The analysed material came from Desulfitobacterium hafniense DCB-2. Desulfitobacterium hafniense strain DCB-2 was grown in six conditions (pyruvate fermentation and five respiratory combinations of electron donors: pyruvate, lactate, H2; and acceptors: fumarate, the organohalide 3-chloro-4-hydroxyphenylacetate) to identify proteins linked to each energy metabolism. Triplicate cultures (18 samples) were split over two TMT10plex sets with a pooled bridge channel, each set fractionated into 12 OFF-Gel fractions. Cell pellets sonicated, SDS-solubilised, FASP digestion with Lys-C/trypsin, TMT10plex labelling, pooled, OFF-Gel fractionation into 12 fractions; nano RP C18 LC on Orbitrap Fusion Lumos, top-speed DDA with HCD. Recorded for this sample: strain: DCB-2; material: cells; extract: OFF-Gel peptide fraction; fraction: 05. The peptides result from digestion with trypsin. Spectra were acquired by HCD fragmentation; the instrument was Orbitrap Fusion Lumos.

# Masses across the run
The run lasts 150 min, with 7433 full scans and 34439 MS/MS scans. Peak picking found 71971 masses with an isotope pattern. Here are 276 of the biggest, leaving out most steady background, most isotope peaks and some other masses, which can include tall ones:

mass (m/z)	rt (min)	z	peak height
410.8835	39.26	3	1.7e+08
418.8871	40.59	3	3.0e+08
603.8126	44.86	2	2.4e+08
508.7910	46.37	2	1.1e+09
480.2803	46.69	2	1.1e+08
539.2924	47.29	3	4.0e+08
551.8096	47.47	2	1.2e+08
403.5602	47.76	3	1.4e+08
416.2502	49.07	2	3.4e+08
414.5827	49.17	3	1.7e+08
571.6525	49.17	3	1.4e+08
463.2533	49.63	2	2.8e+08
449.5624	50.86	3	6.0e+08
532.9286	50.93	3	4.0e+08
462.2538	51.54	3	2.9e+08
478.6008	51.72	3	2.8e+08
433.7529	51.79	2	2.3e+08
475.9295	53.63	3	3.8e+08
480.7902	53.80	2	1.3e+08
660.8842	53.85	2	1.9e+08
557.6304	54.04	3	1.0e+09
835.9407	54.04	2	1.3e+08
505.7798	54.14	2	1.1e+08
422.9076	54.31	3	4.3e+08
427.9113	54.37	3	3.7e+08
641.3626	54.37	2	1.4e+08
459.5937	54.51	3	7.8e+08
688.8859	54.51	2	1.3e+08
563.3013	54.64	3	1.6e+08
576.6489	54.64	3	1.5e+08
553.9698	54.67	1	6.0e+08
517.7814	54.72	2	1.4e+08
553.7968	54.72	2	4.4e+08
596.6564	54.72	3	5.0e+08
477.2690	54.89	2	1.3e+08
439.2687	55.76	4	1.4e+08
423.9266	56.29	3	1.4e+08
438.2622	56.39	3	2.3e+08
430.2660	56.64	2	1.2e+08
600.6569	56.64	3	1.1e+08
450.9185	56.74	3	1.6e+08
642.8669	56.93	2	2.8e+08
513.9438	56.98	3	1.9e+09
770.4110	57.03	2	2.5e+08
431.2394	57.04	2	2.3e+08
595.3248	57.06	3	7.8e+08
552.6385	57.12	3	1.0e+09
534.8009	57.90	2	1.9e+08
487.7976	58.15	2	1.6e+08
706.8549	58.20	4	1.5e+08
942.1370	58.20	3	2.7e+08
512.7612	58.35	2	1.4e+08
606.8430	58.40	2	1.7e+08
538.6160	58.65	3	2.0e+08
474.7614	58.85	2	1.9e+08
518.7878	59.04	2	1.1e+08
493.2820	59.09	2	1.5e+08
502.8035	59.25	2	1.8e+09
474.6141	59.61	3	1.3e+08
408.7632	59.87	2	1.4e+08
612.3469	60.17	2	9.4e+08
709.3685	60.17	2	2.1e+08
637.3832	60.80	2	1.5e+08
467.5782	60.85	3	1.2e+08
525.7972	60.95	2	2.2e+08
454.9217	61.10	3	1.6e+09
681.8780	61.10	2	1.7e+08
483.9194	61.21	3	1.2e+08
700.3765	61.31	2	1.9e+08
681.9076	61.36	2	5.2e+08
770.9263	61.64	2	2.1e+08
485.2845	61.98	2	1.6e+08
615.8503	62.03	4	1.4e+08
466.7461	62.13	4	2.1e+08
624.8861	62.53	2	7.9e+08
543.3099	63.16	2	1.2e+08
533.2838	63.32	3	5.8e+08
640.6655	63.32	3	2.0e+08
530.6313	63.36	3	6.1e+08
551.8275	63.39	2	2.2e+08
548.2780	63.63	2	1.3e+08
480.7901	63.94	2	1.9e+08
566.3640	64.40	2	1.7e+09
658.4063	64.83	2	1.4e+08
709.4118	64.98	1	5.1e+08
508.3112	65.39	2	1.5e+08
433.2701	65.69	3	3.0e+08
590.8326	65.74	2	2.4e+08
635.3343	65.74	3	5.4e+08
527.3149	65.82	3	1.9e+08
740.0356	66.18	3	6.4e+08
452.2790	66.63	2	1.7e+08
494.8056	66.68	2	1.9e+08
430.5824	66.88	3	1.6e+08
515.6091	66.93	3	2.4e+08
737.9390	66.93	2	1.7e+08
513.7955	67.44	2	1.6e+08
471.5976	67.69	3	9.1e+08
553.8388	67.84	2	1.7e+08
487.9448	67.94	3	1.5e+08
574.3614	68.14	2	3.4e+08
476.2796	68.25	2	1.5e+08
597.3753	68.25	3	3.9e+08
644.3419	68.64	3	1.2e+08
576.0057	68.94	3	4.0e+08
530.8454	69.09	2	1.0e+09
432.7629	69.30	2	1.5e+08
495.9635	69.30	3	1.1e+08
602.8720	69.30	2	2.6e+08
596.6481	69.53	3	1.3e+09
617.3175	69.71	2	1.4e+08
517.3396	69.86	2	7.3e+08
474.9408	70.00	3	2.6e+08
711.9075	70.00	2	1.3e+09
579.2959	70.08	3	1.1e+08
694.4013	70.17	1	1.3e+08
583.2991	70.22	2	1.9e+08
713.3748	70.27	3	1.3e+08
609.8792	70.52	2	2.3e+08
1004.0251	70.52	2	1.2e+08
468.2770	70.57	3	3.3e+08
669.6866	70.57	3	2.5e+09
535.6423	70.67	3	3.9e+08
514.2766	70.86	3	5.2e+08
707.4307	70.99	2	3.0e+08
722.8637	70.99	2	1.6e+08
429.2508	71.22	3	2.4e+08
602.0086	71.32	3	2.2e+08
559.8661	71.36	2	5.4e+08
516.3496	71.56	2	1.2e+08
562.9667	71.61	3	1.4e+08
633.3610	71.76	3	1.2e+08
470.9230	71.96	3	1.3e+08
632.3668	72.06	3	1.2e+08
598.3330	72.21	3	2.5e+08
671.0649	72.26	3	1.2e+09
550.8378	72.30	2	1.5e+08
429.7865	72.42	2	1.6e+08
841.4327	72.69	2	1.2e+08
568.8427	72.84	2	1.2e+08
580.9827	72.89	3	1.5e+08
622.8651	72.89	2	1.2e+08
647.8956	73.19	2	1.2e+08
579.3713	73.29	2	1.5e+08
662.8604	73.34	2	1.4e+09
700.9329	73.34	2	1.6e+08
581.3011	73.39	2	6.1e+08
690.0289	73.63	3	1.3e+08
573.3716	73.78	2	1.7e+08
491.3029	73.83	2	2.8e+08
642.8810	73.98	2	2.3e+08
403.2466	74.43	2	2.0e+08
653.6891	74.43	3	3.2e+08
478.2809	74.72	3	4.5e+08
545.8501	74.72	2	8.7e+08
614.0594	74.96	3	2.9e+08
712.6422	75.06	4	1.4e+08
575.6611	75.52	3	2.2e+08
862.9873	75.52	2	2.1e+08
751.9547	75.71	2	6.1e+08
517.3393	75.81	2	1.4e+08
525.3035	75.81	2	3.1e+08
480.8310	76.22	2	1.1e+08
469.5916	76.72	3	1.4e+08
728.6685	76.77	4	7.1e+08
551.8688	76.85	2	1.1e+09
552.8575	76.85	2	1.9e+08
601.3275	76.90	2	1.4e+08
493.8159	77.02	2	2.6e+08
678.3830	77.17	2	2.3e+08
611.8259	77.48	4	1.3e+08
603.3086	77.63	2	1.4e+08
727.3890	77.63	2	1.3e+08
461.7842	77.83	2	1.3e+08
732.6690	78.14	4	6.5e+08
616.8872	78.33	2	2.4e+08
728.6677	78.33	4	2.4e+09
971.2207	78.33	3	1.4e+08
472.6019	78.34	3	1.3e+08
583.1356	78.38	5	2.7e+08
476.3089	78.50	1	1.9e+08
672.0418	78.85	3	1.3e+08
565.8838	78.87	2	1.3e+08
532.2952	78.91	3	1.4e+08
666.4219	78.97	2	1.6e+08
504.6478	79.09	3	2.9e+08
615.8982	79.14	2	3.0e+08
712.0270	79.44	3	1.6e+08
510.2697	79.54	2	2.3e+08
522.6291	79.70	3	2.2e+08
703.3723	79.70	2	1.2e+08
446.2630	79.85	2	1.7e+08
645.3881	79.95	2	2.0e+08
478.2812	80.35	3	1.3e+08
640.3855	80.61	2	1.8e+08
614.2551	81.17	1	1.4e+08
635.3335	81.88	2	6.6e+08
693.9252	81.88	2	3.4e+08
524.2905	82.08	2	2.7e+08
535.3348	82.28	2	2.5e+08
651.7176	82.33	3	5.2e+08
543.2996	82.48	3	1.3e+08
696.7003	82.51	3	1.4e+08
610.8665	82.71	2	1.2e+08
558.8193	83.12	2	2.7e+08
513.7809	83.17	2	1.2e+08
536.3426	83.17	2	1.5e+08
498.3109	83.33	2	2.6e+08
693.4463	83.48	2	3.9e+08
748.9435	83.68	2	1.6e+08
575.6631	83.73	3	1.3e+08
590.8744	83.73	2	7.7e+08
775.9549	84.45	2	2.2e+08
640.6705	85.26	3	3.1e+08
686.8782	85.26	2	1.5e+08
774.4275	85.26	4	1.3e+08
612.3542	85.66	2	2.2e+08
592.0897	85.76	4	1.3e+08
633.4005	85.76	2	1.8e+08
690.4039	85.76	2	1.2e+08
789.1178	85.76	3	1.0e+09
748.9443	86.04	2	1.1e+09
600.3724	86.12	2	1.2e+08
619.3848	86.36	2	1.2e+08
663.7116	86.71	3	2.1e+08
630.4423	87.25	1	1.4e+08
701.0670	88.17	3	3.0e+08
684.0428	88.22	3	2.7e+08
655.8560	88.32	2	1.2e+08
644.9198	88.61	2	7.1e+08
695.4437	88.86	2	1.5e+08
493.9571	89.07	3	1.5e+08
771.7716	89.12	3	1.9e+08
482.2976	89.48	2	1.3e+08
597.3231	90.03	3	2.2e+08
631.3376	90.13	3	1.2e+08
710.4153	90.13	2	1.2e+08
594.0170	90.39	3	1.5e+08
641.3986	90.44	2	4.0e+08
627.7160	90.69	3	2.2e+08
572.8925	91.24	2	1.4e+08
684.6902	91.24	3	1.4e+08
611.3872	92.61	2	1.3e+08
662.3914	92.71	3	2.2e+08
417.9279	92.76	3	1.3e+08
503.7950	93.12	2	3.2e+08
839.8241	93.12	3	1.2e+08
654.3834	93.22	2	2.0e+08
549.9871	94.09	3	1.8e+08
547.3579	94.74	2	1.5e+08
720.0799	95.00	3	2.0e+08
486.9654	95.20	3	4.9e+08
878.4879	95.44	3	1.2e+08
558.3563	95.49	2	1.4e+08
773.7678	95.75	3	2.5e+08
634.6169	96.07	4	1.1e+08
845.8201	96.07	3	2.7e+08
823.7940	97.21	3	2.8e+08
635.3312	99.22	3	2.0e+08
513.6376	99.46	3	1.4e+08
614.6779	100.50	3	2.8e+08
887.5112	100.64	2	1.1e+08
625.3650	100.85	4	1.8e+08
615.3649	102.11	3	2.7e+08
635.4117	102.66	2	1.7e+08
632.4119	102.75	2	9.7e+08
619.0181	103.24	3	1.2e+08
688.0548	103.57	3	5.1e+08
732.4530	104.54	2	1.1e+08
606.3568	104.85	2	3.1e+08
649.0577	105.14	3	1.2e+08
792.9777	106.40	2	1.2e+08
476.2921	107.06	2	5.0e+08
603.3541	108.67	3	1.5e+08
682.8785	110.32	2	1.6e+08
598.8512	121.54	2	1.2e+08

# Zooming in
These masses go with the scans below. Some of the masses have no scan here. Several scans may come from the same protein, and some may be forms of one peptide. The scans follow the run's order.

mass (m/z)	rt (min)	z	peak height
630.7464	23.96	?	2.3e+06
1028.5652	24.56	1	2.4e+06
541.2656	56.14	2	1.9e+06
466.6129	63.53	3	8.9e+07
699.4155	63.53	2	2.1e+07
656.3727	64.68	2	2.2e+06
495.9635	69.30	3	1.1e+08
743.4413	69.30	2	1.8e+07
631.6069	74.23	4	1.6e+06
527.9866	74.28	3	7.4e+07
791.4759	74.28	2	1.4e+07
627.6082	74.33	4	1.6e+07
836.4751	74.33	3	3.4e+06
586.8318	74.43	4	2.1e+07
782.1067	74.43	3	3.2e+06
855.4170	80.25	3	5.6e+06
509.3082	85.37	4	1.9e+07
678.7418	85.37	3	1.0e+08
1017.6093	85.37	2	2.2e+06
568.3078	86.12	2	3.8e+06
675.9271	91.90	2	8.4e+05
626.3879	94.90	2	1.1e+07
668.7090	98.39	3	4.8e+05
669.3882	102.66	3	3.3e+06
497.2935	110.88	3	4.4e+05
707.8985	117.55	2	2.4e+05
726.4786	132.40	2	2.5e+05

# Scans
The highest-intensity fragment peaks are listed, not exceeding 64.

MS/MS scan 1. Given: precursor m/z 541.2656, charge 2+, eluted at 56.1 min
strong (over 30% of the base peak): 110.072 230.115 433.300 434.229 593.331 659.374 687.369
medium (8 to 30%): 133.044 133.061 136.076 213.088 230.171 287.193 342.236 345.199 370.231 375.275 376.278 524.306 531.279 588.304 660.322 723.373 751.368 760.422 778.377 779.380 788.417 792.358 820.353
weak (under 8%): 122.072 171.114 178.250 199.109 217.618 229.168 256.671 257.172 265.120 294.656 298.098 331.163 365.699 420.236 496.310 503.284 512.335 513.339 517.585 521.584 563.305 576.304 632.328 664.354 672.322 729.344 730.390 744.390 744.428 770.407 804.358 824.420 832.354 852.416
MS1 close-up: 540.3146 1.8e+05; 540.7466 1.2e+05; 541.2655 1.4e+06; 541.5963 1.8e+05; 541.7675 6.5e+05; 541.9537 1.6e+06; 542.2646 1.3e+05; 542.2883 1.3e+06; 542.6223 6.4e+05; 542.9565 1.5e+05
Candidate: [TMT6plex]-GM[Oxidation]PGYTPN (98%)
Source protein: Glycerol operon regulatory protein (Dhaf_4386, B8FVI9)
Ion assignments:
230.115  y2
434.229  b2
687.369  b5-CH4SO
230.171  cleaved tag
213.088  y2-NH3
370.231  b2-CH4SO
524.306  b4-CH4SO
588.304  b4
751.368  b5
723.373  a5
136.076  immonium Y
788.417  b6-CH4SO
287.193  b1
133.061  y1
531.279  b3
852.416  b6
331.163  y3
824.420  a6
503.284  a3

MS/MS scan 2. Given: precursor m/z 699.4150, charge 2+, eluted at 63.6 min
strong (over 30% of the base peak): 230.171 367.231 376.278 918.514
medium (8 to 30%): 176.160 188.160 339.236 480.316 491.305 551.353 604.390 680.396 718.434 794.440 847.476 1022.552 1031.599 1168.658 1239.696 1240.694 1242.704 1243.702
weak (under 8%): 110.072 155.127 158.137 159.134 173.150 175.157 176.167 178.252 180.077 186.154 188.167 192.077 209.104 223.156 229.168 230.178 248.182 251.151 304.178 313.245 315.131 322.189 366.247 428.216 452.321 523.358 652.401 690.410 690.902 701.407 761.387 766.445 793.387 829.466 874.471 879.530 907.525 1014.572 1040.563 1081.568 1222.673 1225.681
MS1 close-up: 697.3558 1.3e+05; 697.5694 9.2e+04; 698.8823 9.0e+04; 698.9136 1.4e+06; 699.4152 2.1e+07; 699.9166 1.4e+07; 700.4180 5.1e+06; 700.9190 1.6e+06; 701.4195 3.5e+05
Candidate: [TMT6plex]-HLAENLDK[TMT6plex] (99%)
Source protein: Tryptophan--tRNA ligase (Dhaf_3426, B8FPL2)
Ion assignments:
230.171  cleaved tag
367.231  b1
376.278  y1
918.514  y6
1031.599  y7
480.316  b2
339.236  a1
1022.552  b7
794.440  b5
551.353  b3
718.434  y4
847.476  y5
680.396  b4
491.305  y2
604.390  y3
907.525  b6
452.321  a2
110.072  immonium H
652.401  a4
879.530  a6
701.407  y4-NH3
690.902  p-NH3^2
829.466  y5-H2O
766.445  a5
523.358  a3
690.410  p-H2O^2
1014.572  y7-NH3
315.131  int(AEN)
428.216  int(LAEN)

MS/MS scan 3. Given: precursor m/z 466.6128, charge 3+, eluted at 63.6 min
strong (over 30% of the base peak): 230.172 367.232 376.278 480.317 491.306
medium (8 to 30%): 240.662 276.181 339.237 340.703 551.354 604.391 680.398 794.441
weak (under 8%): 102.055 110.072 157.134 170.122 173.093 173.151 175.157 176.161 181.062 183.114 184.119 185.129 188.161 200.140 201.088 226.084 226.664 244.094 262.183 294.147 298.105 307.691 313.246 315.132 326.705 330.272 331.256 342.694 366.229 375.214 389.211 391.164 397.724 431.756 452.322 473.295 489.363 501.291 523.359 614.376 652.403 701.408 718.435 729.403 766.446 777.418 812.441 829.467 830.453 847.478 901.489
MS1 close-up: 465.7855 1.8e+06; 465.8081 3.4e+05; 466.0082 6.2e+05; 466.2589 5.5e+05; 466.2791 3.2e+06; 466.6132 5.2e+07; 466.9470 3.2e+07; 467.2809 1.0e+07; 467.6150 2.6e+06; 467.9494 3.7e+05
The same neutral mass as scan 2, at another charge and at about the same time. Recurring here: scan 2's b3, b4, b5, y1, y2, y3, y4 and y5.
Candidate: [TMT6plex]-HLAENLDK[TMT6plex] (99%)
Source protein: Tryptophan--tRNA ligase (Dhaf_3426, B8FPL2)
Ion assignments:
367.232  b1
491.306  y2
376.278  y1
480.317  b2
230.172  cleaved tag
551.354  b3
680.398  b4
240.662  b2^2
604.391  y3
794.441  b5
276.181  b3^2
339.237  a1
340.703  b4^2
718.435  y4
184.119  b1^2
452.322  a2
830.453  y5-NH3
701.408  y4-NH3
397.724  b5^2
201.088  int(AE)
102.055  immonium E
652.403  a4
226.084  int(EN-H2O)
244.094  int(EN)
473.295  y2-H2O
766.446  a5
847.478  y5
389.211  b5-NH3^2
523.359  a3
173.093  int(AE-CO)
315.132  int(AEN)
157.134  int(LA-CO)
185.129  int(LA)
829.467  y5-H2O
110.072  immonium H
777.418  b5-NH3
901.489  y6-NH3

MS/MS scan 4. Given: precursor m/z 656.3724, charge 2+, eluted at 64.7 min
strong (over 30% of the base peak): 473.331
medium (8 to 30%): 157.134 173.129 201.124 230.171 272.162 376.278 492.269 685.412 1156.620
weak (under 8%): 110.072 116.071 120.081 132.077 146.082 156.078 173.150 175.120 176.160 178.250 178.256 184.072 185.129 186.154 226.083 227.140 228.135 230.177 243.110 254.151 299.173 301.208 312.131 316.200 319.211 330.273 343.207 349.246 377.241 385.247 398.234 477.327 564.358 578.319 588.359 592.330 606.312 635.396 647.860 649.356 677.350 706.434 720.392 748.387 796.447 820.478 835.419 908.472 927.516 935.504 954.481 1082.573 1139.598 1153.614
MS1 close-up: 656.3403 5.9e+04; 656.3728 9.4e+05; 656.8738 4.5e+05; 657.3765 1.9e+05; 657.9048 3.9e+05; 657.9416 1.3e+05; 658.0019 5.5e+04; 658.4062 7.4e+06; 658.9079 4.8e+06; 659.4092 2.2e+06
Candidate: [TMT6plex]-FDNAASTK[TMT6plex] (99%)
Source protein: 4Fe-4S ferredoxin, iron-sulfur binding (Dhaf_0257, B8G0Q6)
Ion assignments:
230.171  cleaved tag
376.278  y1
492.269  b2
748.387  b5
606.312  b3
820.478  y6
677.350  b4
564.358  y3
835.419  b6
935.504  y7
649.356  a4
635.396  y4
377.241  b1
477.327  y2
349.246  a1
706.434  y5
647.860  p-NH3^2
578.319  a3
720.392  a5
120.081  immonium F

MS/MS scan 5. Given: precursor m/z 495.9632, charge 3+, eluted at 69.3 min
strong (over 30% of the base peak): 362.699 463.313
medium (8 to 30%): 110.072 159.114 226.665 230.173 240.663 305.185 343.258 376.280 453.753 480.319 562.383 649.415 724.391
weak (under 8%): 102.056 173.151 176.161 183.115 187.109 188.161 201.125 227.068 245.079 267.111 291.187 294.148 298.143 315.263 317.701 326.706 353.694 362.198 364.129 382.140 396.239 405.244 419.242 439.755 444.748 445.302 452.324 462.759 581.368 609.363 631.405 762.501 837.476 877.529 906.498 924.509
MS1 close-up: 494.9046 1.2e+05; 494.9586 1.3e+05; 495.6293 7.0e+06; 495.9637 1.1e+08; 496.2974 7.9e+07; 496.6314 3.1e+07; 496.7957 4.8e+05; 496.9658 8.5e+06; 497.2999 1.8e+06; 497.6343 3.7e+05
Candidate: [TMT6plex]-IHEDLSVSK[TMT6plex] (99%)
Source protein: Ribose-phosphate pyrophosphokinase (prs, B8FY56)
Ion assignments:
362.699  b4^2
463.313  y2
240.663  b2^2
480.319  b2
230.173  cleaved tag
343.258  b1
305.185  b3^2
724.391  b4
649.415  y4
376.280  y1
562.383  y3
453.753  b6-H2O^2
159.114  int(SV-CO)
110.072  immonium H
315.263  a1
353.694  b4-H2O^2
201.125  int(LS)
419.242  b5^2
609.363  b3
102.056  immonium E
452.324  a2
462.759  b6^2
227.068  int(ED-H2O)
906.498  b6-H2O
382.140  int(HED)
245.079  int(ED)
762.501  y5
183.115  int(LS-H2O)
837.476  b5
187.109  int(SV)
364.129  int(HED-H2O)
924.509  b6
631.405  y4-H2O
267.111  int(HE)
877.529  y6
445.302  y2-H2O
581.368  a3

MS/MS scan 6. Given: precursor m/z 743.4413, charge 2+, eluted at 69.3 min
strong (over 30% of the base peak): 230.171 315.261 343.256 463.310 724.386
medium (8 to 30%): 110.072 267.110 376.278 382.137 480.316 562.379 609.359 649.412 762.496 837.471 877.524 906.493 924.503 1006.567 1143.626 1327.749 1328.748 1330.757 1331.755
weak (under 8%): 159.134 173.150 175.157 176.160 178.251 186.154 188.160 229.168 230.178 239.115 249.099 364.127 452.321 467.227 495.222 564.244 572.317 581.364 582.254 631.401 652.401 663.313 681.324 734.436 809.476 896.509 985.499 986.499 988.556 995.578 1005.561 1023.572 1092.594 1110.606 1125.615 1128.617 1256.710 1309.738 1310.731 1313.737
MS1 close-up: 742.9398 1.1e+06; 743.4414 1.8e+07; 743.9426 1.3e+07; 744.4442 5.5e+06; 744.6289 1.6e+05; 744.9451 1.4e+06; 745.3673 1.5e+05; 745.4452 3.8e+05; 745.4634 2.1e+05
The same neutral mass as scan 5, in a different charge state and at about the same time. Shared peaks include scan 5's b5, b6, y1, y2, y3, y4, y5 and y6.
Candidate: [TMT6plex]-IHEDLSVSK[TMT6plex] (99%)
Source protein: Ribose-phosphate pyrophosphokinase (prs, B8FY56)
Ion assignments:
230.171  cleaved tag
724.386  b4
343.256  b1
463.310  y2
315.261  a1
762.496  y5
1143.626  y8
649.412  y4
1006.567  y7
877.524  y6
480.316  b2
376.278  y1
110.072  immonium H
924.503  b6
837.471  b5
382.137  int(HED)
609.359  b3
562.379  y3
267.110  int(HE)
906.493  b6-H2O
452.321  a2
364.127  int(HED-H2O)
495.222  int(HEDL)
572.317  y8^2
1023.572  b7
239.115  int(HE-CO)
1005.561  b7-H2O
581.364  a3
809.476  a5
249.099  int(HE-H2O)
1110.606  b8
896.509  a6
988.556  y7-H2O
995.578  a7
734.436  p-H2O^2
1092.594  b8-H2O
1125.615  y8-H2O
631.401  y4-H2O

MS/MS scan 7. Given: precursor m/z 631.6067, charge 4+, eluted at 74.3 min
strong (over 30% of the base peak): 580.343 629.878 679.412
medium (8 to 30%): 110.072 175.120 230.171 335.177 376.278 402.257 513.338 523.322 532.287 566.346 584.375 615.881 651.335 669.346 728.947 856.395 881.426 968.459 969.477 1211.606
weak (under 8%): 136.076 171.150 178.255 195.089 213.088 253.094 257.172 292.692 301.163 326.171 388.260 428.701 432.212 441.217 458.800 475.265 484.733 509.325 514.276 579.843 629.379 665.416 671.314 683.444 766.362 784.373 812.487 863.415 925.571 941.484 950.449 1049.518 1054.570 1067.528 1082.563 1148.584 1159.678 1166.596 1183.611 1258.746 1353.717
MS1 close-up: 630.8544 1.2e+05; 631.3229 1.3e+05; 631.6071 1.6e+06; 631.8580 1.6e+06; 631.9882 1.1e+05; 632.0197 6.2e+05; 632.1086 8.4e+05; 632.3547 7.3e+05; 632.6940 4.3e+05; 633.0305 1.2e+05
Candidate: no reliable match

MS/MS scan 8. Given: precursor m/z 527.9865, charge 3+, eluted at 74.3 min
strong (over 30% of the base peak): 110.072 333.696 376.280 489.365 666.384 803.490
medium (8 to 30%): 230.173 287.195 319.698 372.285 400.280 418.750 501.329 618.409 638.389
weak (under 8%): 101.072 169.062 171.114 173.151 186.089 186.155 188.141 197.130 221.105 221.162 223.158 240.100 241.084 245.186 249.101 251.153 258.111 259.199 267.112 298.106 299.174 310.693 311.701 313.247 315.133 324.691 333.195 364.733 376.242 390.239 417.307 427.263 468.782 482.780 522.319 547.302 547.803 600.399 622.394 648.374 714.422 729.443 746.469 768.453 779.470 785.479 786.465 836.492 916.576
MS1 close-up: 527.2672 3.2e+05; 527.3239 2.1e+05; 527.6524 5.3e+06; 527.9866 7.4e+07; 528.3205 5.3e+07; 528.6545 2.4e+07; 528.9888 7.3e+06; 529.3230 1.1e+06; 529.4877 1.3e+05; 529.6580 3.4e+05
Candidate: [TMT6plex]-GIEHIGQELK[TMT6plex] (99%)
Source protein: Glycerol operon regulatory protein (Dhaf_4386, B8FVI9)
Ion assignments:
333.696  b4^2
110.072  immonium H
376.280  y1
666.384  b4
803.490  y5
489.365  y2
230.173  cleaved tag
400.280  b2
618.409  y3
501.329  a3
638.389  a4
372.285  a2
287.195  b1
418.750  b6^2
186.089  int(GQ)
786.465  y5-NH3
746.469  y4
916.576  y6
364.733  y4-H2O^2
482.780  b7^2
390.239  b5^2
315.133  int(GQE)
600.399  y3-H2O
223.158  int(HI-CO)
729.443  y4-NH3
267.112  int(EH)
324.691  b4-H2O^2
547.803  b8^2 iso1
547.302  b8^2
249.101  int(EH-H2O)
251.153  int(HI)
779.470  b5
836.492  b6
299.174  int(IGQ)
258.111  int(QE)
171.114  int(IG)
785.479  y5-H2O
522.319  p-NH3^3
101.072  immonium Q
245.186  y2^2
240.100  int(QE-H2O)
259.199  a1

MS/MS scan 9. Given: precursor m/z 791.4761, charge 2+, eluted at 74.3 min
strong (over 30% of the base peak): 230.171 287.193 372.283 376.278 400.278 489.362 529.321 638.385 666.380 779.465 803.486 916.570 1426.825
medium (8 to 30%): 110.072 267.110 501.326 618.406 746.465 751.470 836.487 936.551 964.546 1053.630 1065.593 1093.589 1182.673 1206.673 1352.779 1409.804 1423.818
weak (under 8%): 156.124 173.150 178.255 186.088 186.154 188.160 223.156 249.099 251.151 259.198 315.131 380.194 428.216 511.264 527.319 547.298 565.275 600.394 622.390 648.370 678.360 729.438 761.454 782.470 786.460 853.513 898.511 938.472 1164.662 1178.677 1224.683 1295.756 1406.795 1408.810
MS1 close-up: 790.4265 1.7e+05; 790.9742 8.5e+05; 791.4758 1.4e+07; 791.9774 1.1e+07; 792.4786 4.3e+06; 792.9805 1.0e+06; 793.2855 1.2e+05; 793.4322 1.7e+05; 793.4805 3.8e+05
The same neutral mass as scan 8, in a different charge state and at about the same time. Recurring here: that scan's b6, b8^2, y1, y2, y3, y4, y5 and y6.
Candidate: [TMT6plex]-GIEHIGQELK[TMT6plex] (99%)
Source protein: Glycerol operon regulatory protein (Dhaf_4386, B8FVI9)
Ion assignments:
666.380  b4
803.486  y5
529.321  b3
230.171  cleaved tag
638.385  a4
916.570  y6
376.278  y1
287.193  b1
372.283  a2
779.465  b5
400.278  b2
489.362  y2
1053.630  y7
1093.589  b8
501.326  a3
964.546  b7
751.470  a5
618.406  y3
836.487  b6
1182.673  y8
110.072  immonium H
746.465  y4
1206.673  b9
267.110  int(EH)
1065.593  a8
936.551  a7
223.156  int(HI-CO)
259.198  a1
251.151  int(HI)
782.470  p-H2O^2
380.194  int(IEH)
249.099  int(EH-H2O)
315.131  int(GQE)
729.438  y4-NH3
1178.677  a9
1295.756  y9
600.394  y3-H2O
786.460  y5-NH3
1164.662  y8-H2O
428.216  int(IGQE)
186.088  int(GQ)
761.454  b5-H2O
547.298  b8^2
527.319  y7^2

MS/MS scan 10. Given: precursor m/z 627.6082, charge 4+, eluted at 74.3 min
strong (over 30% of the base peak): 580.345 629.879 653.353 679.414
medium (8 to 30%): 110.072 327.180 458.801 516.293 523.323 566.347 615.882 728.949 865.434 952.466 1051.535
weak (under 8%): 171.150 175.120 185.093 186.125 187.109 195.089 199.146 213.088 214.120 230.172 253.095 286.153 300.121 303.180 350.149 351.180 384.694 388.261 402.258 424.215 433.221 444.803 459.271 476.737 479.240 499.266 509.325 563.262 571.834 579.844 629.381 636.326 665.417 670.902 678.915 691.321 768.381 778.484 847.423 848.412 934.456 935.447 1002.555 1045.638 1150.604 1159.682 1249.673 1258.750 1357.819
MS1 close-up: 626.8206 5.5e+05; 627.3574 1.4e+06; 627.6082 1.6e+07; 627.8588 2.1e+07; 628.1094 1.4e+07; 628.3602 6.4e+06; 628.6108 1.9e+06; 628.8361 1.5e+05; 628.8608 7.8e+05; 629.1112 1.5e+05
Candidate: [TMT6plex]-SK[TMT6plex]ELENVVVVSPDHGGVQR (99%)
Source protein: Ribose-phosphate pyrophosphokinase (prs, B8FY56)
Ion assignments:
580.345  b6^2
629.879  b7^2
679.414  b8^2
653.353  y6
523.323  b5^2
516.293  y5
865.434  y8
728.949  b9^2
952.466  y9
327.180  y6^2
110.072  immonium H
1051.535  y10
458.801  b4^2
402.258  b3^2
433.221  y8^2
768.381  y7
175.120  y1
1150.604  y11
476.737  y9^2
459.271  y4
1159.682  b6
171.150  int(VV-CO)
230.172  cleaved tag
424.215  y8-H2O^2
636.326  y6-NH3
199.146  int(VV)
213.088  int(PD)
384.694  y7^2
286.153  y2-NH3
350.149  int(PDH)
253.095  int(DH)
351.180  y10^3
195.089  int(HG)
1258.750  b7
670.902  b8-NH3^2
1045.638  b5
185.093  int(SP)
934.456  y9-H2O
848.412  y8-NH3
300.121  int(SPD)
571.834  b6-NH3^2
214.120  int(NV)
778.484  b10^2
563.262  int(PDHGGV)
499.266  y5-NH3
847.423  y8-H2O
303.180  y2
935.447  y9-NH3
186.125  int(NV-CO)
1249.673  y12
1357.819  b8
187.109  int(VS)

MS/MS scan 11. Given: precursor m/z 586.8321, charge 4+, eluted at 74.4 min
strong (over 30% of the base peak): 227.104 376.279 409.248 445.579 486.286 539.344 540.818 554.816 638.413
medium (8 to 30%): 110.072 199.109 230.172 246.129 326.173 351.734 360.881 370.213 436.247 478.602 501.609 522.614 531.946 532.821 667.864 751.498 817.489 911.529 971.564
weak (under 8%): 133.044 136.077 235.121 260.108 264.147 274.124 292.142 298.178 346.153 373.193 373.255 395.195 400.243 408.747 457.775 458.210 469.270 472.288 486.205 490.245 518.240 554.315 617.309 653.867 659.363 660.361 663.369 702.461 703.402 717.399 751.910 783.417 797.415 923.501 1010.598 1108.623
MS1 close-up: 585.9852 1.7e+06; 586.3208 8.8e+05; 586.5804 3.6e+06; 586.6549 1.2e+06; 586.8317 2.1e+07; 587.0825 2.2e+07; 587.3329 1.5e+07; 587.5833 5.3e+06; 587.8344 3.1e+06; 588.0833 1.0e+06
Candidate: [TMT6plex]-K[TMT6plex]DDPGHPEVC[Carbamidomethyl]IVYK[TMT6plex] (99%)
Source protein: Tryptophan--tRNA ligase (Dhaf_3426, B8FPL2)
Ion assignments:
409.248  b3^2
554.816  b6^2
539.344  y2
638.413  y3
445.579  b8^3
486.286  b5^2
376.279  y1
227.104  int(PE)
110.072  immonium H
817.489  b3
230.172  cleaved tag
199.109  int(PE-CO)
751.498  y4
911.529  y5
326.173  int(PEV)
667.864  b8^2
478.602  b9^3
351.734  b2^2
246.129  int(C[Carbamidomethyl]I-CO)
370.213  b6^3
531.946  b10^3
971.564  b5
292.142  int(PGH)
486.205  int(PEVC[Carbamidomethyl])
717.399  b9^2
1010.598  y6
133.044  immonium C(cam)
518.240  int(PGHPE)
136.077  immonium Y
702.461  b2
260.108  int(VC[Carbamidomethyl])
1108.623  b6
274.124  int(C[Carbamidomethyl]I)
457.775  b4^2
797.415  b10^2
373.193  int(VC[Carbamidomethyl]I)
400.243  b3-H2O^2
235.121  int(HP)
617.309  int(PGHPEV)

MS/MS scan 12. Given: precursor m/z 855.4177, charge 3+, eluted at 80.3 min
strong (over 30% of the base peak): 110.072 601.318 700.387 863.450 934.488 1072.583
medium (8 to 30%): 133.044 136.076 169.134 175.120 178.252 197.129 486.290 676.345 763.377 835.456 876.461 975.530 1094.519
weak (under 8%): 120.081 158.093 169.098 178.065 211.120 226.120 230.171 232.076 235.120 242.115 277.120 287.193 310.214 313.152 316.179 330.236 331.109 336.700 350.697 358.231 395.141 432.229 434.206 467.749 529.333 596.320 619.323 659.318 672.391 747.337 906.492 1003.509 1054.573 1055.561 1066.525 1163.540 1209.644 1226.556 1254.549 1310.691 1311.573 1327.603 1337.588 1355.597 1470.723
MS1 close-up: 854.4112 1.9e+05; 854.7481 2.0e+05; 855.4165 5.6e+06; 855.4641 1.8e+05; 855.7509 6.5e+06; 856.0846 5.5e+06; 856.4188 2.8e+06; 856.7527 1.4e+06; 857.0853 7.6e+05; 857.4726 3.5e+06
Candidate: [TMT6plex]-GAQDVYAC[Carbamidomethyl]C[Carbamidomethyl]THPVLSGPAFER (99%)
Source protein: Ribose-phosphate pyrophosphokinase (prs, B8FY56)
Ion assignments:
1072.583  y10
601.318  b4
700.387  b5
110.072  immonium H
863.450  b6
934.488  b7
136.076  immonium Y
876.461  y8
763.377  y7
175.120  y1
169.134  int(PV-CO)
975.530  y9
133.044  immonium C(cam)
1094.519  b8
676.345  y6
835.456  a6
197.129  int(PV)
486.290  b3
1209.644  y11
230.171  cleaved tag
358.231  b2
1254.549  b9
1226.556  a9
1066.525  a8
619.323  y5
1355.597  b10
672.391  a5
659.318  y6-NH3
1055.561  y10-NH3
120.081  immonium F
1337.588  b10-H2O
1054.573  y10-H2O
1327.603  a10
434.206  y3-NH3
330.236  a2
287.193  b1
906.492  a7
277.120  int(FE)
235.120  int(HP)
226.120  y3^2
1310.691  y12
313.152  int(SGPA)
1470.723  y13
158.093  y1-NH3
310.214  int(PVL)
232.076  int(AC[Carbamidomethyl])
242.115  int(SGP)
395.141  int(YAC[Carbamidomethyl])
596.320  y11-H2O^2
169.098  int(PA)

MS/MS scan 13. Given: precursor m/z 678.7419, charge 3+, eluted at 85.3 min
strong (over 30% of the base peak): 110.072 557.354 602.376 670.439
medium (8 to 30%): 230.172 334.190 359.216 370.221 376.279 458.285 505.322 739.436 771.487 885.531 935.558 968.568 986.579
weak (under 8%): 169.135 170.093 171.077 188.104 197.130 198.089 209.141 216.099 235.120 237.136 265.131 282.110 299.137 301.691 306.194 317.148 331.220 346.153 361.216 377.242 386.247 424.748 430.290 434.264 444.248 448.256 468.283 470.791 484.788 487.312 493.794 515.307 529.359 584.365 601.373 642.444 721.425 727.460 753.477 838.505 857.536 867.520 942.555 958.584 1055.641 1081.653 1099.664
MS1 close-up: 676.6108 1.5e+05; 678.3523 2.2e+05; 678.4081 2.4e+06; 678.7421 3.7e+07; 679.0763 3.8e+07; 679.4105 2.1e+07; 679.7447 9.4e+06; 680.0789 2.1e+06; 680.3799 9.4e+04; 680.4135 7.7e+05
Candidate: [TMT6plex]-EVVITNTIPVHPEK[TMT6plex] (99%)
Source protein: Ribose-phosphate pyrophosphokinase (prs, B8FY56)
Ion assignments:
602.376  y3
557.354  b3
670.439  b4
110.072  immonium H
376.279  y1
458.285  b2
771.487  b5
935.558  y6
986.579  b7
885.531  b6
505.322  y2
230.172  cleaved tag
968.568  b7-H2O
359.216  b1
370.221  y4^2
739.436  y4
334.190  int(PVH)
753.477  b5-H2O
361.216  y4-H2O^2
301.691  y3^2
216.099  int(TN)
299.137  int(TNT-H2O)
198.089  int(TN-H2O)
169.135  int(PV-CO)
721.425  y4-H2O
430.290  a2
468.283  y6^2
1099.664  b8
867.520  b6-H2O
529.359  a3
1081.653  b8-H2O
235.120  int(HP)
331.220  a1
958.584  a7
237.136  int(VH)
838.505  y5
197.130  int(PV)
642.444  a4
317.148  int(TNT)
857.536  a6
584.365  y3-H2O
188.104  int(TN-CO)
209.141  int(VH-CO)
487.312  y2-H2O

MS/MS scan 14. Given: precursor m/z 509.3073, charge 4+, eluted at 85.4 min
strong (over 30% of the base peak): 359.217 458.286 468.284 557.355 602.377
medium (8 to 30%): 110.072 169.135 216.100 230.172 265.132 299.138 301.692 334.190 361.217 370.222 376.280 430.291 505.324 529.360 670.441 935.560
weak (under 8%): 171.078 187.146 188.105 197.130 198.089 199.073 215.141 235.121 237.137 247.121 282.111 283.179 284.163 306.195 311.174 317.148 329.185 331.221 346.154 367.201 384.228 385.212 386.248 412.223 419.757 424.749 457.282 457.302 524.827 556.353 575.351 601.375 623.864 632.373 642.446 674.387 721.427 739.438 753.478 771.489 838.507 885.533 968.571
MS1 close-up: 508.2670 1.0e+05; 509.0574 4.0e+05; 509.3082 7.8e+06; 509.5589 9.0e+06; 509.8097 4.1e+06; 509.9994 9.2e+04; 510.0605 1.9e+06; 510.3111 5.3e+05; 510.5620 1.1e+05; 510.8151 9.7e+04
Same neutral mass as scan 13, at another charge and at about the same time. Shared peaks include that scan's y2, y3, y3^2, y4, y4^2, y5, y6 and y6^2.
Candidate: [TMT6plex]-EVVITNTIPVHPEK[TMT6plex] (99%)
Source protein: Ribose-phosphate pyrophosphokinase (prs, B8FY56)
Ion assignments:
602.377  y3
557.355  b3
458.286  b2
468.284  y6^2
359.217  b1
370.222  y4^2
110.072  immonium H
670.441  b4
376.280  y1
334.190  int(PVH)
216.100  int(TN)
935.560  y6
301.692  y3^2
505.324  y2
430.291  a2
361.217  y4-H2O^2
529.360  a3
230.172  cleaved tag
299.138  int(TNT-H2O)
169.135  int(PV-CO)
739.438  y4
198.089  int(TN-H2O)
317.148  int(TNT)
187.146  int(IT-CO)
331.221  a1
237.137  int(VH)
197.130  int(PV)
524.827  y7^2
188.105  int(TN-CO)
311.174  int(ITN-H2O)
753.478  b5-H2O
771.489  b5
235.121  int(HP)
721.427  y4-H2O
215.141  int(IT)
642.446  a4
838.507  y5
632.373  y9^2
623.864  y9-NH3^2
885.533  b6
419.757  y5^2
575.351  y8^2
329.185  int(ITN)
968.571  b7-H2O
674.387  y10-NH3^2

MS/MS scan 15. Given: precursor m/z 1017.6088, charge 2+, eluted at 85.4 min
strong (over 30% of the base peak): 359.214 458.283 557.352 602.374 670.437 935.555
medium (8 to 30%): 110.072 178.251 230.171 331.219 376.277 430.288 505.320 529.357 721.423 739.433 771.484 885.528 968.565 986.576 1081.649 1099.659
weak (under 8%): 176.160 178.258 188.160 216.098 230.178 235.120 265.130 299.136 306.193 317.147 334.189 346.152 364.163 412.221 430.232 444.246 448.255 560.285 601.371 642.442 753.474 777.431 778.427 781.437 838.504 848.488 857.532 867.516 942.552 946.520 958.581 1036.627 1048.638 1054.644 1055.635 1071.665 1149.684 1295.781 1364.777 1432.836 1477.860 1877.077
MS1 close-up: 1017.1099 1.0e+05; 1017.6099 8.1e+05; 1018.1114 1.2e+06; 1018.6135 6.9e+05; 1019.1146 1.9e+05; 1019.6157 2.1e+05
The same neutral mass as scan 13, at another charge and at about the same time. Shared peaks include scan 13's b7, b8, y1, y2, y3, y4, y5 and y6.
Candidate: [TMT6plex]-EVVITNTIPVHPEK[TMT6plex] (99%)
Source protein: Ribose-phosphate pyrophosphokinase (prs, B8FY56)
Ion assignments:
602.374  y3
557.352  b3
458.283  b2
935.555  y6
359.214  b1
670.437  b4
986.576  b7
230.171  cleaved tag
376.277  y1
771.484  b5
885.528  b6
739.433  y4
968.565  b7-H2O
1099.659  b8
110.072  immonium H
430.288  a2
721.423  y4-H2O
529.357  a3
505.320  y2
1081.649  b8-H2O
331.219  a1
334.189  int(PVH)
958.581  a7
1295.781  b10
753.474  b5-H2O
867.516  b6-H2O
1364.777  y10
642.442  a4
1048.638  y7
1071.665  a8
299.136  int(TNT-H2O)
346.152  int(HPE-H2O)
1477.860  y11
216.098  int(TN)
235.120  int(HP)
430.232  int(ITNT)
317.147  int(TNT)
1432.836  b11
1149.684  y8
364.163  int(HPE)
838.504  y5
857.532  a6
560.285  int(PVHPE)

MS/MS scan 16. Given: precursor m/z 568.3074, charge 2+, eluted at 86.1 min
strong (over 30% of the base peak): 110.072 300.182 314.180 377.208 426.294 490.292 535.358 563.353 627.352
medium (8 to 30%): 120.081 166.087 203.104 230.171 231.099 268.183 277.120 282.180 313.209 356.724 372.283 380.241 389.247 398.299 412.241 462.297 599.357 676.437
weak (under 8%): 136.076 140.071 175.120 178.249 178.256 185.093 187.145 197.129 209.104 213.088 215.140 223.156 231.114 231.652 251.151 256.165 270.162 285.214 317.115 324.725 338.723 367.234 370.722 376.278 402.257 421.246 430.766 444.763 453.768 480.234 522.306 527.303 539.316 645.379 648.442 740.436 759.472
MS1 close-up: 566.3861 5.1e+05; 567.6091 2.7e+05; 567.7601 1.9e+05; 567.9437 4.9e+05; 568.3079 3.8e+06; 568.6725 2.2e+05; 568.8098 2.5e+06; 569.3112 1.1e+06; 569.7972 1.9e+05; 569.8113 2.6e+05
Candidate: [TMT6plex]-M[Oxidation]IHITEF (99%)
Source protein: 4Fe-4S ferredoxin, iron-sulfur binding (Dhaf_0257, B8G0Q6)
Ion assignments:
563.353  b3-CH4SO
110.072  immonium H
627.352  b3
426.294  b2-CH4SO
490.292  b2
377.208  b1
277.120  y2-H2O
230.171  cleaved tag
462.297  a2
599.357  a3
166.087  y1
412.241  b5-H2O^2
676.437  b4-CH4SO
120.081  immonium F
421.246  b5^2
370.722  b4^2
740.436  b4

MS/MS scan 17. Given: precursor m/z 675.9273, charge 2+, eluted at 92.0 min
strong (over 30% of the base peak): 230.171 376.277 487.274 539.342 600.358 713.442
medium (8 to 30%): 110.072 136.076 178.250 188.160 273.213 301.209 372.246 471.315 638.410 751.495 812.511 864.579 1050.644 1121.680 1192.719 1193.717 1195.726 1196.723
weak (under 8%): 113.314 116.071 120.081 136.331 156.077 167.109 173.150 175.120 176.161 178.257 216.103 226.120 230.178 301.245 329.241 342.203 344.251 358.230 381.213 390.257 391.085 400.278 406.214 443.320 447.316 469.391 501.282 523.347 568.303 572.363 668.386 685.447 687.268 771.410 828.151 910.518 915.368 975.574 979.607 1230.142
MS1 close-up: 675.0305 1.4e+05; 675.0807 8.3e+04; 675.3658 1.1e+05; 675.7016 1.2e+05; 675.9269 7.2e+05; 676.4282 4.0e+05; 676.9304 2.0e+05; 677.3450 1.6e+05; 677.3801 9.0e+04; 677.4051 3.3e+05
Candidate: [TMT6plex]-AADILVYK[TMT6plex] (99%)
Source protein: Tryptophan--tRNA ligase (Dhaf_3426, B8FPL2)
Ion assignments:
487.274  b3
230.171  cleaved tag
713.442  b5
600.358  b4
376.277  y1
539.342  y2
812.511  b6
638.410  y3
864.579  y5
751.495  y4
273.213  a1
301.209  b1
136.076  immonium Y
372.246  b2
1050.644  y7
975.574  b7
344.251  a2
572.363  a4
685.447  a5
979.607  y6
342.203  int(DIL)

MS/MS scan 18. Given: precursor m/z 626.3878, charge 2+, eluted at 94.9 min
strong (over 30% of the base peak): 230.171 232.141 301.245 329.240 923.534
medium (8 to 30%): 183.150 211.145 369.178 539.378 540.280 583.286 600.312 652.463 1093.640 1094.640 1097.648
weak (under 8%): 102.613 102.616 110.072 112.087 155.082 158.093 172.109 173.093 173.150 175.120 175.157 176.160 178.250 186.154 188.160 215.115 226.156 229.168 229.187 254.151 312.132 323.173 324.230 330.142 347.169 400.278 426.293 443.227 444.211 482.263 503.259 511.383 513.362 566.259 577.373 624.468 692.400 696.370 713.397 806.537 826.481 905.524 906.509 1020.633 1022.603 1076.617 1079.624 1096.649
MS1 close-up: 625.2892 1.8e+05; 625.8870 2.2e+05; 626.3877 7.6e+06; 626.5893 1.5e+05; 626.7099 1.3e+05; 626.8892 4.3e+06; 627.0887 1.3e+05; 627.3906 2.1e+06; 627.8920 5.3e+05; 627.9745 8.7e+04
Candidate: [TMT6plex]-VPLLPGVDGR (99%)
Source protein: Tryptophan--tRNA ligase (Dhaf_3426, B8FPL2)
Ion assignments:
923.534  y9
230.171  cleaved tag
232.141  y2
301.245  a1
329.240  b1
600.312  y6
369.178  int(PGVD)
539.378  b3
211.145  int(PL)
652.463  b4
583.286  y6-NH3
183.150  int(PL-CO)
155.082  int(PG)
175.120  y1
713.397  y7
158.093  y1-NH3
254.151  int(PGV)
324.230  int(PLL)
215.115  y2-NH3
826.481  y8
511.383  a3
1020.633  b8
330.142  y3-NH3
624.468  a4
906.509  y9-NH3
426.293  b2
905.524  y9-H2O
806.537  b6
347.169  y3
696.370  y7-NH3
503.259  y5
577.373  int(PLLPGV)
112.087  immonium R-NH3

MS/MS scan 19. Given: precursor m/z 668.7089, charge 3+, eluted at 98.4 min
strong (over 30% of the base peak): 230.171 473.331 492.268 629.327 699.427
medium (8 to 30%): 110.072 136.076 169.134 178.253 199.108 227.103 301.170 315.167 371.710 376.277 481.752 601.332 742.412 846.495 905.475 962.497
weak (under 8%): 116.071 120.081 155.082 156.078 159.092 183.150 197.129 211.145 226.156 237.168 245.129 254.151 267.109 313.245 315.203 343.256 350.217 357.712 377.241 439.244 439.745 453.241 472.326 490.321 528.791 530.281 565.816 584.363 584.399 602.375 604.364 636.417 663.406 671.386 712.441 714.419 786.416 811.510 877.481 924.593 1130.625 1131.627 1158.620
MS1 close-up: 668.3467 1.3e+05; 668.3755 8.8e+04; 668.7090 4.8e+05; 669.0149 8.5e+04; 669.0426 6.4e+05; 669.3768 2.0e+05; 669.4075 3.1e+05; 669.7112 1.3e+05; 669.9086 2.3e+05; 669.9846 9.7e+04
Candidate: [TMT6plex]-FN[Deamidated]HLYGPVFPEPK[TMT6plex] (99%)
Source protein: Tryptophan--tRNA ligase (Dhaf_3426, B8FPL2)
Ion assignments:
473.331  y2
629.327  b3
699.427  y4
492.268  b2
230.171  cleaved tag
315.167  b3^2
742.412  b4
371.710  b4^2
110.072  immonium H
962.497  b6
481.752  b6^2
169.134  int(PV-CO)
227.103  int(PE)
376.277  y1
199.108  int(PE-CO)
905.475  b5
136.076  immonium Y
601.332  a3
846.495  y5
197.129  int(PV)
714.419  a4
120.081  immonium F
602.375  y3
155.082  int(GP)
584.363  y3-H2O
877.481  a5
254.151  int(GPV)
350.217  y4^2
453.241  b5^2
530.281  b7^2
1131.627  a8 iso1
1158.620  b8
245.129  int(FP)
1130.625  a8
377.241  b1
237.168  y2^2

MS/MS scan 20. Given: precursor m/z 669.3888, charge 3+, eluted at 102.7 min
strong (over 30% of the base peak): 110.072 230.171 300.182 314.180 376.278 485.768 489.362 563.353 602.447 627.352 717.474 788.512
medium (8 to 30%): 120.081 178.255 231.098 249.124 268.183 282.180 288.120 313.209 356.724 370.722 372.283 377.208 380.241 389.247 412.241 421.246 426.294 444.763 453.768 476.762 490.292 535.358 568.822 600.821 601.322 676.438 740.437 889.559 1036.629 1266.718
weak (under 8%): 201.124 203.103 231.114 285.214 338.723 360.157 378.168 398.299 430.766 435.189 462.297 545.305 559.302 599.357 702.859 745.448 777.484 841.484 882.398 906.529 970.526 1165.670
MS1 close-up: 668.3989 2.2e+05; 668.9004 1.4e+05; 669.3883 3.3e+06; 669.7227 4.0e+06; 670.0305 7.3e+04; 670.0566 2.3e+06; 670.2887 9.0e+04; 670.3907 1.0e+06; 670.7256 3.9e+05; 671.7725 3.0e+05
Against scan 16, this peptide measures about 870.54 Da heavier. The peaks in common include that scan's b1, b2, b3, b4, b4^2 and b5^2. Moved by the same mass: scan 16's y1 to 1036.629 (y7 here).
Candidate: [TMT6plex]-M[Oxidation]IHITEFTADLIK[TMT6plex] (99%)
Source protein: 4Fe-4S ferredoxin, iron-sulfur binding (Dhaf_0257, B8G0Q6)
Ion assignments:
376.278  y1
489.362  y2
314.180  b3^2
627.352  b3
602.447  y3
563.353  b3-CH4SO
717.474  y4
788.512  y5
485.768  b6^2
230.171  cleaved tag
110.072  immonium H
412.241  b5-H2O^2
490.292  b2
889.559  y6
426.294  b2-CH4SO
421.246  b5^2
476.762  b6-H2O^2
377.208  b1
370.722  b4^2
676.438  b4-CH4SO
288.120  int(TAD)
120.081  immonium F
231.098  int(TE)
740.437  b4
1036.629  y7
601.322  b8-H2O^2 iso1
600.821  b8-H2O^2
249.124  int(FT)
1266.718  y9
906.529  b6-CH4SO
462.297  a2
702.859  b10^2
599.357  a3
559.302  b7^2
231.114  int(FT-H2O)
378.168  int(TEF)
203.103  int(TE-CO)
777.484  b5-CH4SO
970.526  b6
435.189  int(FTAD)
360.157  int(TEF-H2O)
841.484  b5
1165.670  y8

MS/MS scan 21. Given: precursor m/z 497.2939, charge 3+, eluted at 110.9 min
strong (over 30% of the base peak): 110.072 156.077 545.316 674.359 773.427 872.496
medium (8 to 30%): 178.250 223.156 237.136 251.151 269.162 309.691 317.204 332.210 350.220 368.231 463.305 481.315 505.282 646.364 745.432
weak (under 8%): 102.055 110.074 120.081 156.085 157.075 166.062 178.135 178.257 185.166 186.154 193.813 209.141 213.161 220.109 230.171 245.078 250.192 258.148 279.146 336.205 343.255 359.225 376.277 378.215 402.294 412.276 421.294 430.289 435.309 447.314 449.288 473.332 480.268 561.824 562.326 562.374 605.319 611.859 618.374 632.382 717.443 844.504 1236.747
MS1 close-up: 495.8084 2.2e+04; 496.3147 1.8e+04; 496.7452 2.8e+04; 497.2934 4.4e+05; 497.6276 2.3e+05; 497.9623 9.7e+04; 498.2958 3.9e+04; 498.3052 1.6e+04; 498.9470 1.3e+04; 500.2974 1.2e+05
Candidate: [TMT6plex]-SLDEVVHLVLH (99%)
Source protein: Glycerol operon regulatory protein (Dhaf_4386, B8FVI9)
Ion assignments:
110.072  immonium H
156.077  y1
674.359  b4
545.316  b3
773.427  b5
872.496  b6
350.220  y3-H2O
251.151  y2-H2O
269.162  y2
309.691  y5^2
646.364  a4
505.282  b7^2
745.432  p^2
237.136  int(VH)
463.305  y4-H2O
368.231  y3
481.315  y4
317.204  b1
230.171  cleaved tag
430.289  b2
102.055  immonium E
449.288  int(VVHL)
618.374  y5
213.161  int(LV)
844.504  a6
359.225  y6^2
185.166  int(LV-CO)
717.443  y6
561.824  b8^2
209.141  int(VH-CO)
336.205  int(VVH)
402.294  a2
245.078  int(DE)
412.276  b2-H2O

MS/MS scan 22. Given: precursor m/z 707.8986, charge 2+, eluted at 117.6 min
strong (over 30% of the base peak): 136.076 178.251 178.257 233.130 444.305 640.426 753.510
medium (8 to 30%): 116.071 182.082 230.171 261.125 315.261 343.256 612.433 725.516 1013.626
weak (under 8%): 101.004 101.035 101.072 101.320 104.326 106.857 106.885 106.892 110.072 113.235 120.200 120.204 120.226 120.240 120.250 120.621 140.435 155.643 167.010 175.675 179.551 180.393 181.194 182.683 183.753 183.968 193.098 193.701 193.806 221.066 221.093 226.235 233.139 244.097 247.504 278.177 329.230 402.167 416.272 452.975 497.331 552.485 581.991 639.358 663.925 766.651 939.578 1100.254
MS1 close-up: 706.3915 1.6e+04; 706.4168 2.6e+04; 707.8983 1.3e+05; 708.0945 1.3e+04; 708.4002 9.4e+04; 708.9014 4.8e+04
Candidate: [TMT6plex]-ITPVIPYYGY (98%)
Source protein: Ribose-phosphate pyrophosphokinase (prs, B8FY56)
Ion assignments:
640.426  b4
136.076  immonium Y
753.510  b5
444.305  b2
725.516  a5
343.256  b1
612.433  a4
315.261  a1
230.171  cleaved tag
182.082  y1
1013.626  b7
402.167  y3
221.093  y2-H2O

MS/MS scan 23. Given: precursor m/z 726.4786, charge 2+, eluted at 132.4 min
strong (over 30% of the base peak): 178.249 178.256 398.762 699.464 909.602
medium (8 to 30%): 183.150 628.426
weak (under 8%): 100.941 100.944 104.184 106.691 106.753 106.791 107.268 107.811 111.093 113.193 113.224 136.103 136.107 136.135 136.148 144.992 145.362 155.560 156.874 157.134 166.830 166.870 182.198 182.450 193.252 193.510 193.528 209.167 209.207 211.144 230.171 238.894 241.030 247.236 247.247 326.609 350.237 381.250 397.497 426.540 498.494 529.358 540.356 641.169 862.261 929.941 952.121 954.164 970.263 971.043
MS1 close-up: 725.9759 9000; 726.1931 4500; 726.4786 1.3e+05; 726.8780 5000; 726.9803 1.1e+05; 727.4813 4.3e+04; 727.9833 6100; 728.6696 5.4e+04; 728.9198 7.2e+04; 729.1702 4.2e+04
Candidate: not identified

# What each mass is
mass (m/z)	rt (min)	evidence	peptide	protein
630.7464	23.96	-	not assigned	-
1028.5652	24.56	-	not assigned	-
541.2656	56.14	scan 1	[TMT6plex]-GM[Oxidation]PGYTPN	Glycerol operon regulatory protein (B8FVI9)
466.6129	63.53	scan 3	[TMT6plex]-HLAENLDK[TMT6plex]	Tryptophan--tRNA ligase (B8FPL2)
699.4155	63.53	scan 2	[TMT6plex]-HLAENLDK[TMT6plex]	Tryptophan--tRNA ligase (B8FPL2)
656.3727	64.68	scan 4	[TMT6plex]-FDNAASTK[TMT6plex]	4Fe-4S ferredoxin, iron-sulfur binding (B8G0Q6)
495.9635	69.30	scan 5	[TMT6plex]-IHEDLSVSK[TMT6plex]	prs
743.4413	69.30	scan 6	[TMT6plex]-IHEDLSVSK[TMT6plex]	prs
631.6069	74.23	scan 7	not assigned	-
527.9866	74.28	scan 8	[TMT6plex]-GIEHIGQELK[TMT6plex]	Glycerol operon regulatory protein (B8FVI9)
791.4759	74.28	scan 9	[TMT6plex]-GIEHIGQELK[TMT6plex]	Glycerol operon regulatory protein (B8FVI9)
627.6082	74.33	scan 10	[TMT6plex]-SK[TMT6plex]ELENVVVVSPDHGGVQR	prs
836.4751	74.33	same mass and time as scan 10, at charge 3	[TMT6plex]-SK[TMT6plex]ELENVVVVSPDHGGVQR	prs
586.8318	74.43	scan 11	[TMT6plex]-K[TMT6plex]DDPGHPEVC[Carbamidomethyl]IVYK[TMT6plex]	Tryptophan--tRNA ligase (B8FPL2)
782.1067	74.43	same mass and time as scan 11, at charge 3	[TMT6plex]-K[TMT6plex]DDPGHPEVC[Carbamidomethyl]IVYK[TMT6plex]	Tryptophan--tRNA ligase (B8FPL2)
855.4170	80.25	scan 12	[TMT6plex]-GAQDVYAC[Carbamidomethyl]C[Carbamidomethyl]THPVLSGPAFER	prs
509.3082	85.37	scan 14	[TMT6plex]-EVVITNTIPVHPEK[TMT6plex]	prs
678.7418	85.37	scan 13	[TMT6plex]-EVVITNTIPVHPEK[TMT6plex]	prs
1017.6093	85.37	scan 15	[TMT6plex]-EVVITNTIPVHPEK[TMT6plex]	prs
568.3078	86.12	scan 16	[TMT6plex]-M[Oxidation]IHITEF	4Fe-4S ferredoxin, iron-sulfur binding (B8G0Q6)
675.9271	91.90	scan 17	[TMT6plex]-AADILVYK[TMT6plex]	Tryptophan--tRNA ligase (B8FPL2)
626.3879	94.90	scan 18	[TMT6plex]-VPLLPGVDGR	Tryptophan--tRNA ligase (B8FPL2)
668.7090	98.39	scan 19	[TMT6plex]-FN[Deamidated]HLYGPVFPEPK[TMT6plex]	Tryptophan--tRNA ligase (B8FPL2)
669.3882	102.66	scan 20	[TMT6plex]-M[Oxidation]IHITEFTADLIK[TMT6plex]	4Fe-4S ferredoxin, iron-sulfur binding (B8G0Q6)
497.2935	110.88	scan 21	[TMT6plex]-SLDEVVHLVLH	Glycerol operon regulatory protein (B8FVI9)
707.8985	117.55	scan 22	[TMT6plex]-ITPVIPYYGY	prs
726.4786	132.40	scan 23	not assigned	-

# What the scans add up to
- Scans 1, 8, 9 and 21: 3 peptides of Glycerol operon regulatory protein (Dhaf_4386, B8FVI9). These scans cover residues 97-107, 162-169 and 231-240 of its 257 residues.
- Scans 2, 3, 11, 17, 18 and 19: 5 peptides of Tryptophan--tRNA ligase (Dhaf_3426, B8FPL2). These scans cover residues 137-144, 168-180, 186-195, 230-243 and 272-279 of its 326 residues.
- Scans 4, 16 and 20: 3 peptides of 4Fe-4S ferredoxin, iron-sulfur binding (Dhaf_0257, B8G0Q6). These scans cover residues 363-383 of its 542 residues.
- Scans 5, 6, 10, 12, 13, 14, 15 and 22: 5 peptides of Ribose-phosphate pyrophosphokinase (prs, B8FY56). These scans cover residues 87-96, 159-177, 240-260, 268-281 and 302-310 of its 313 residues.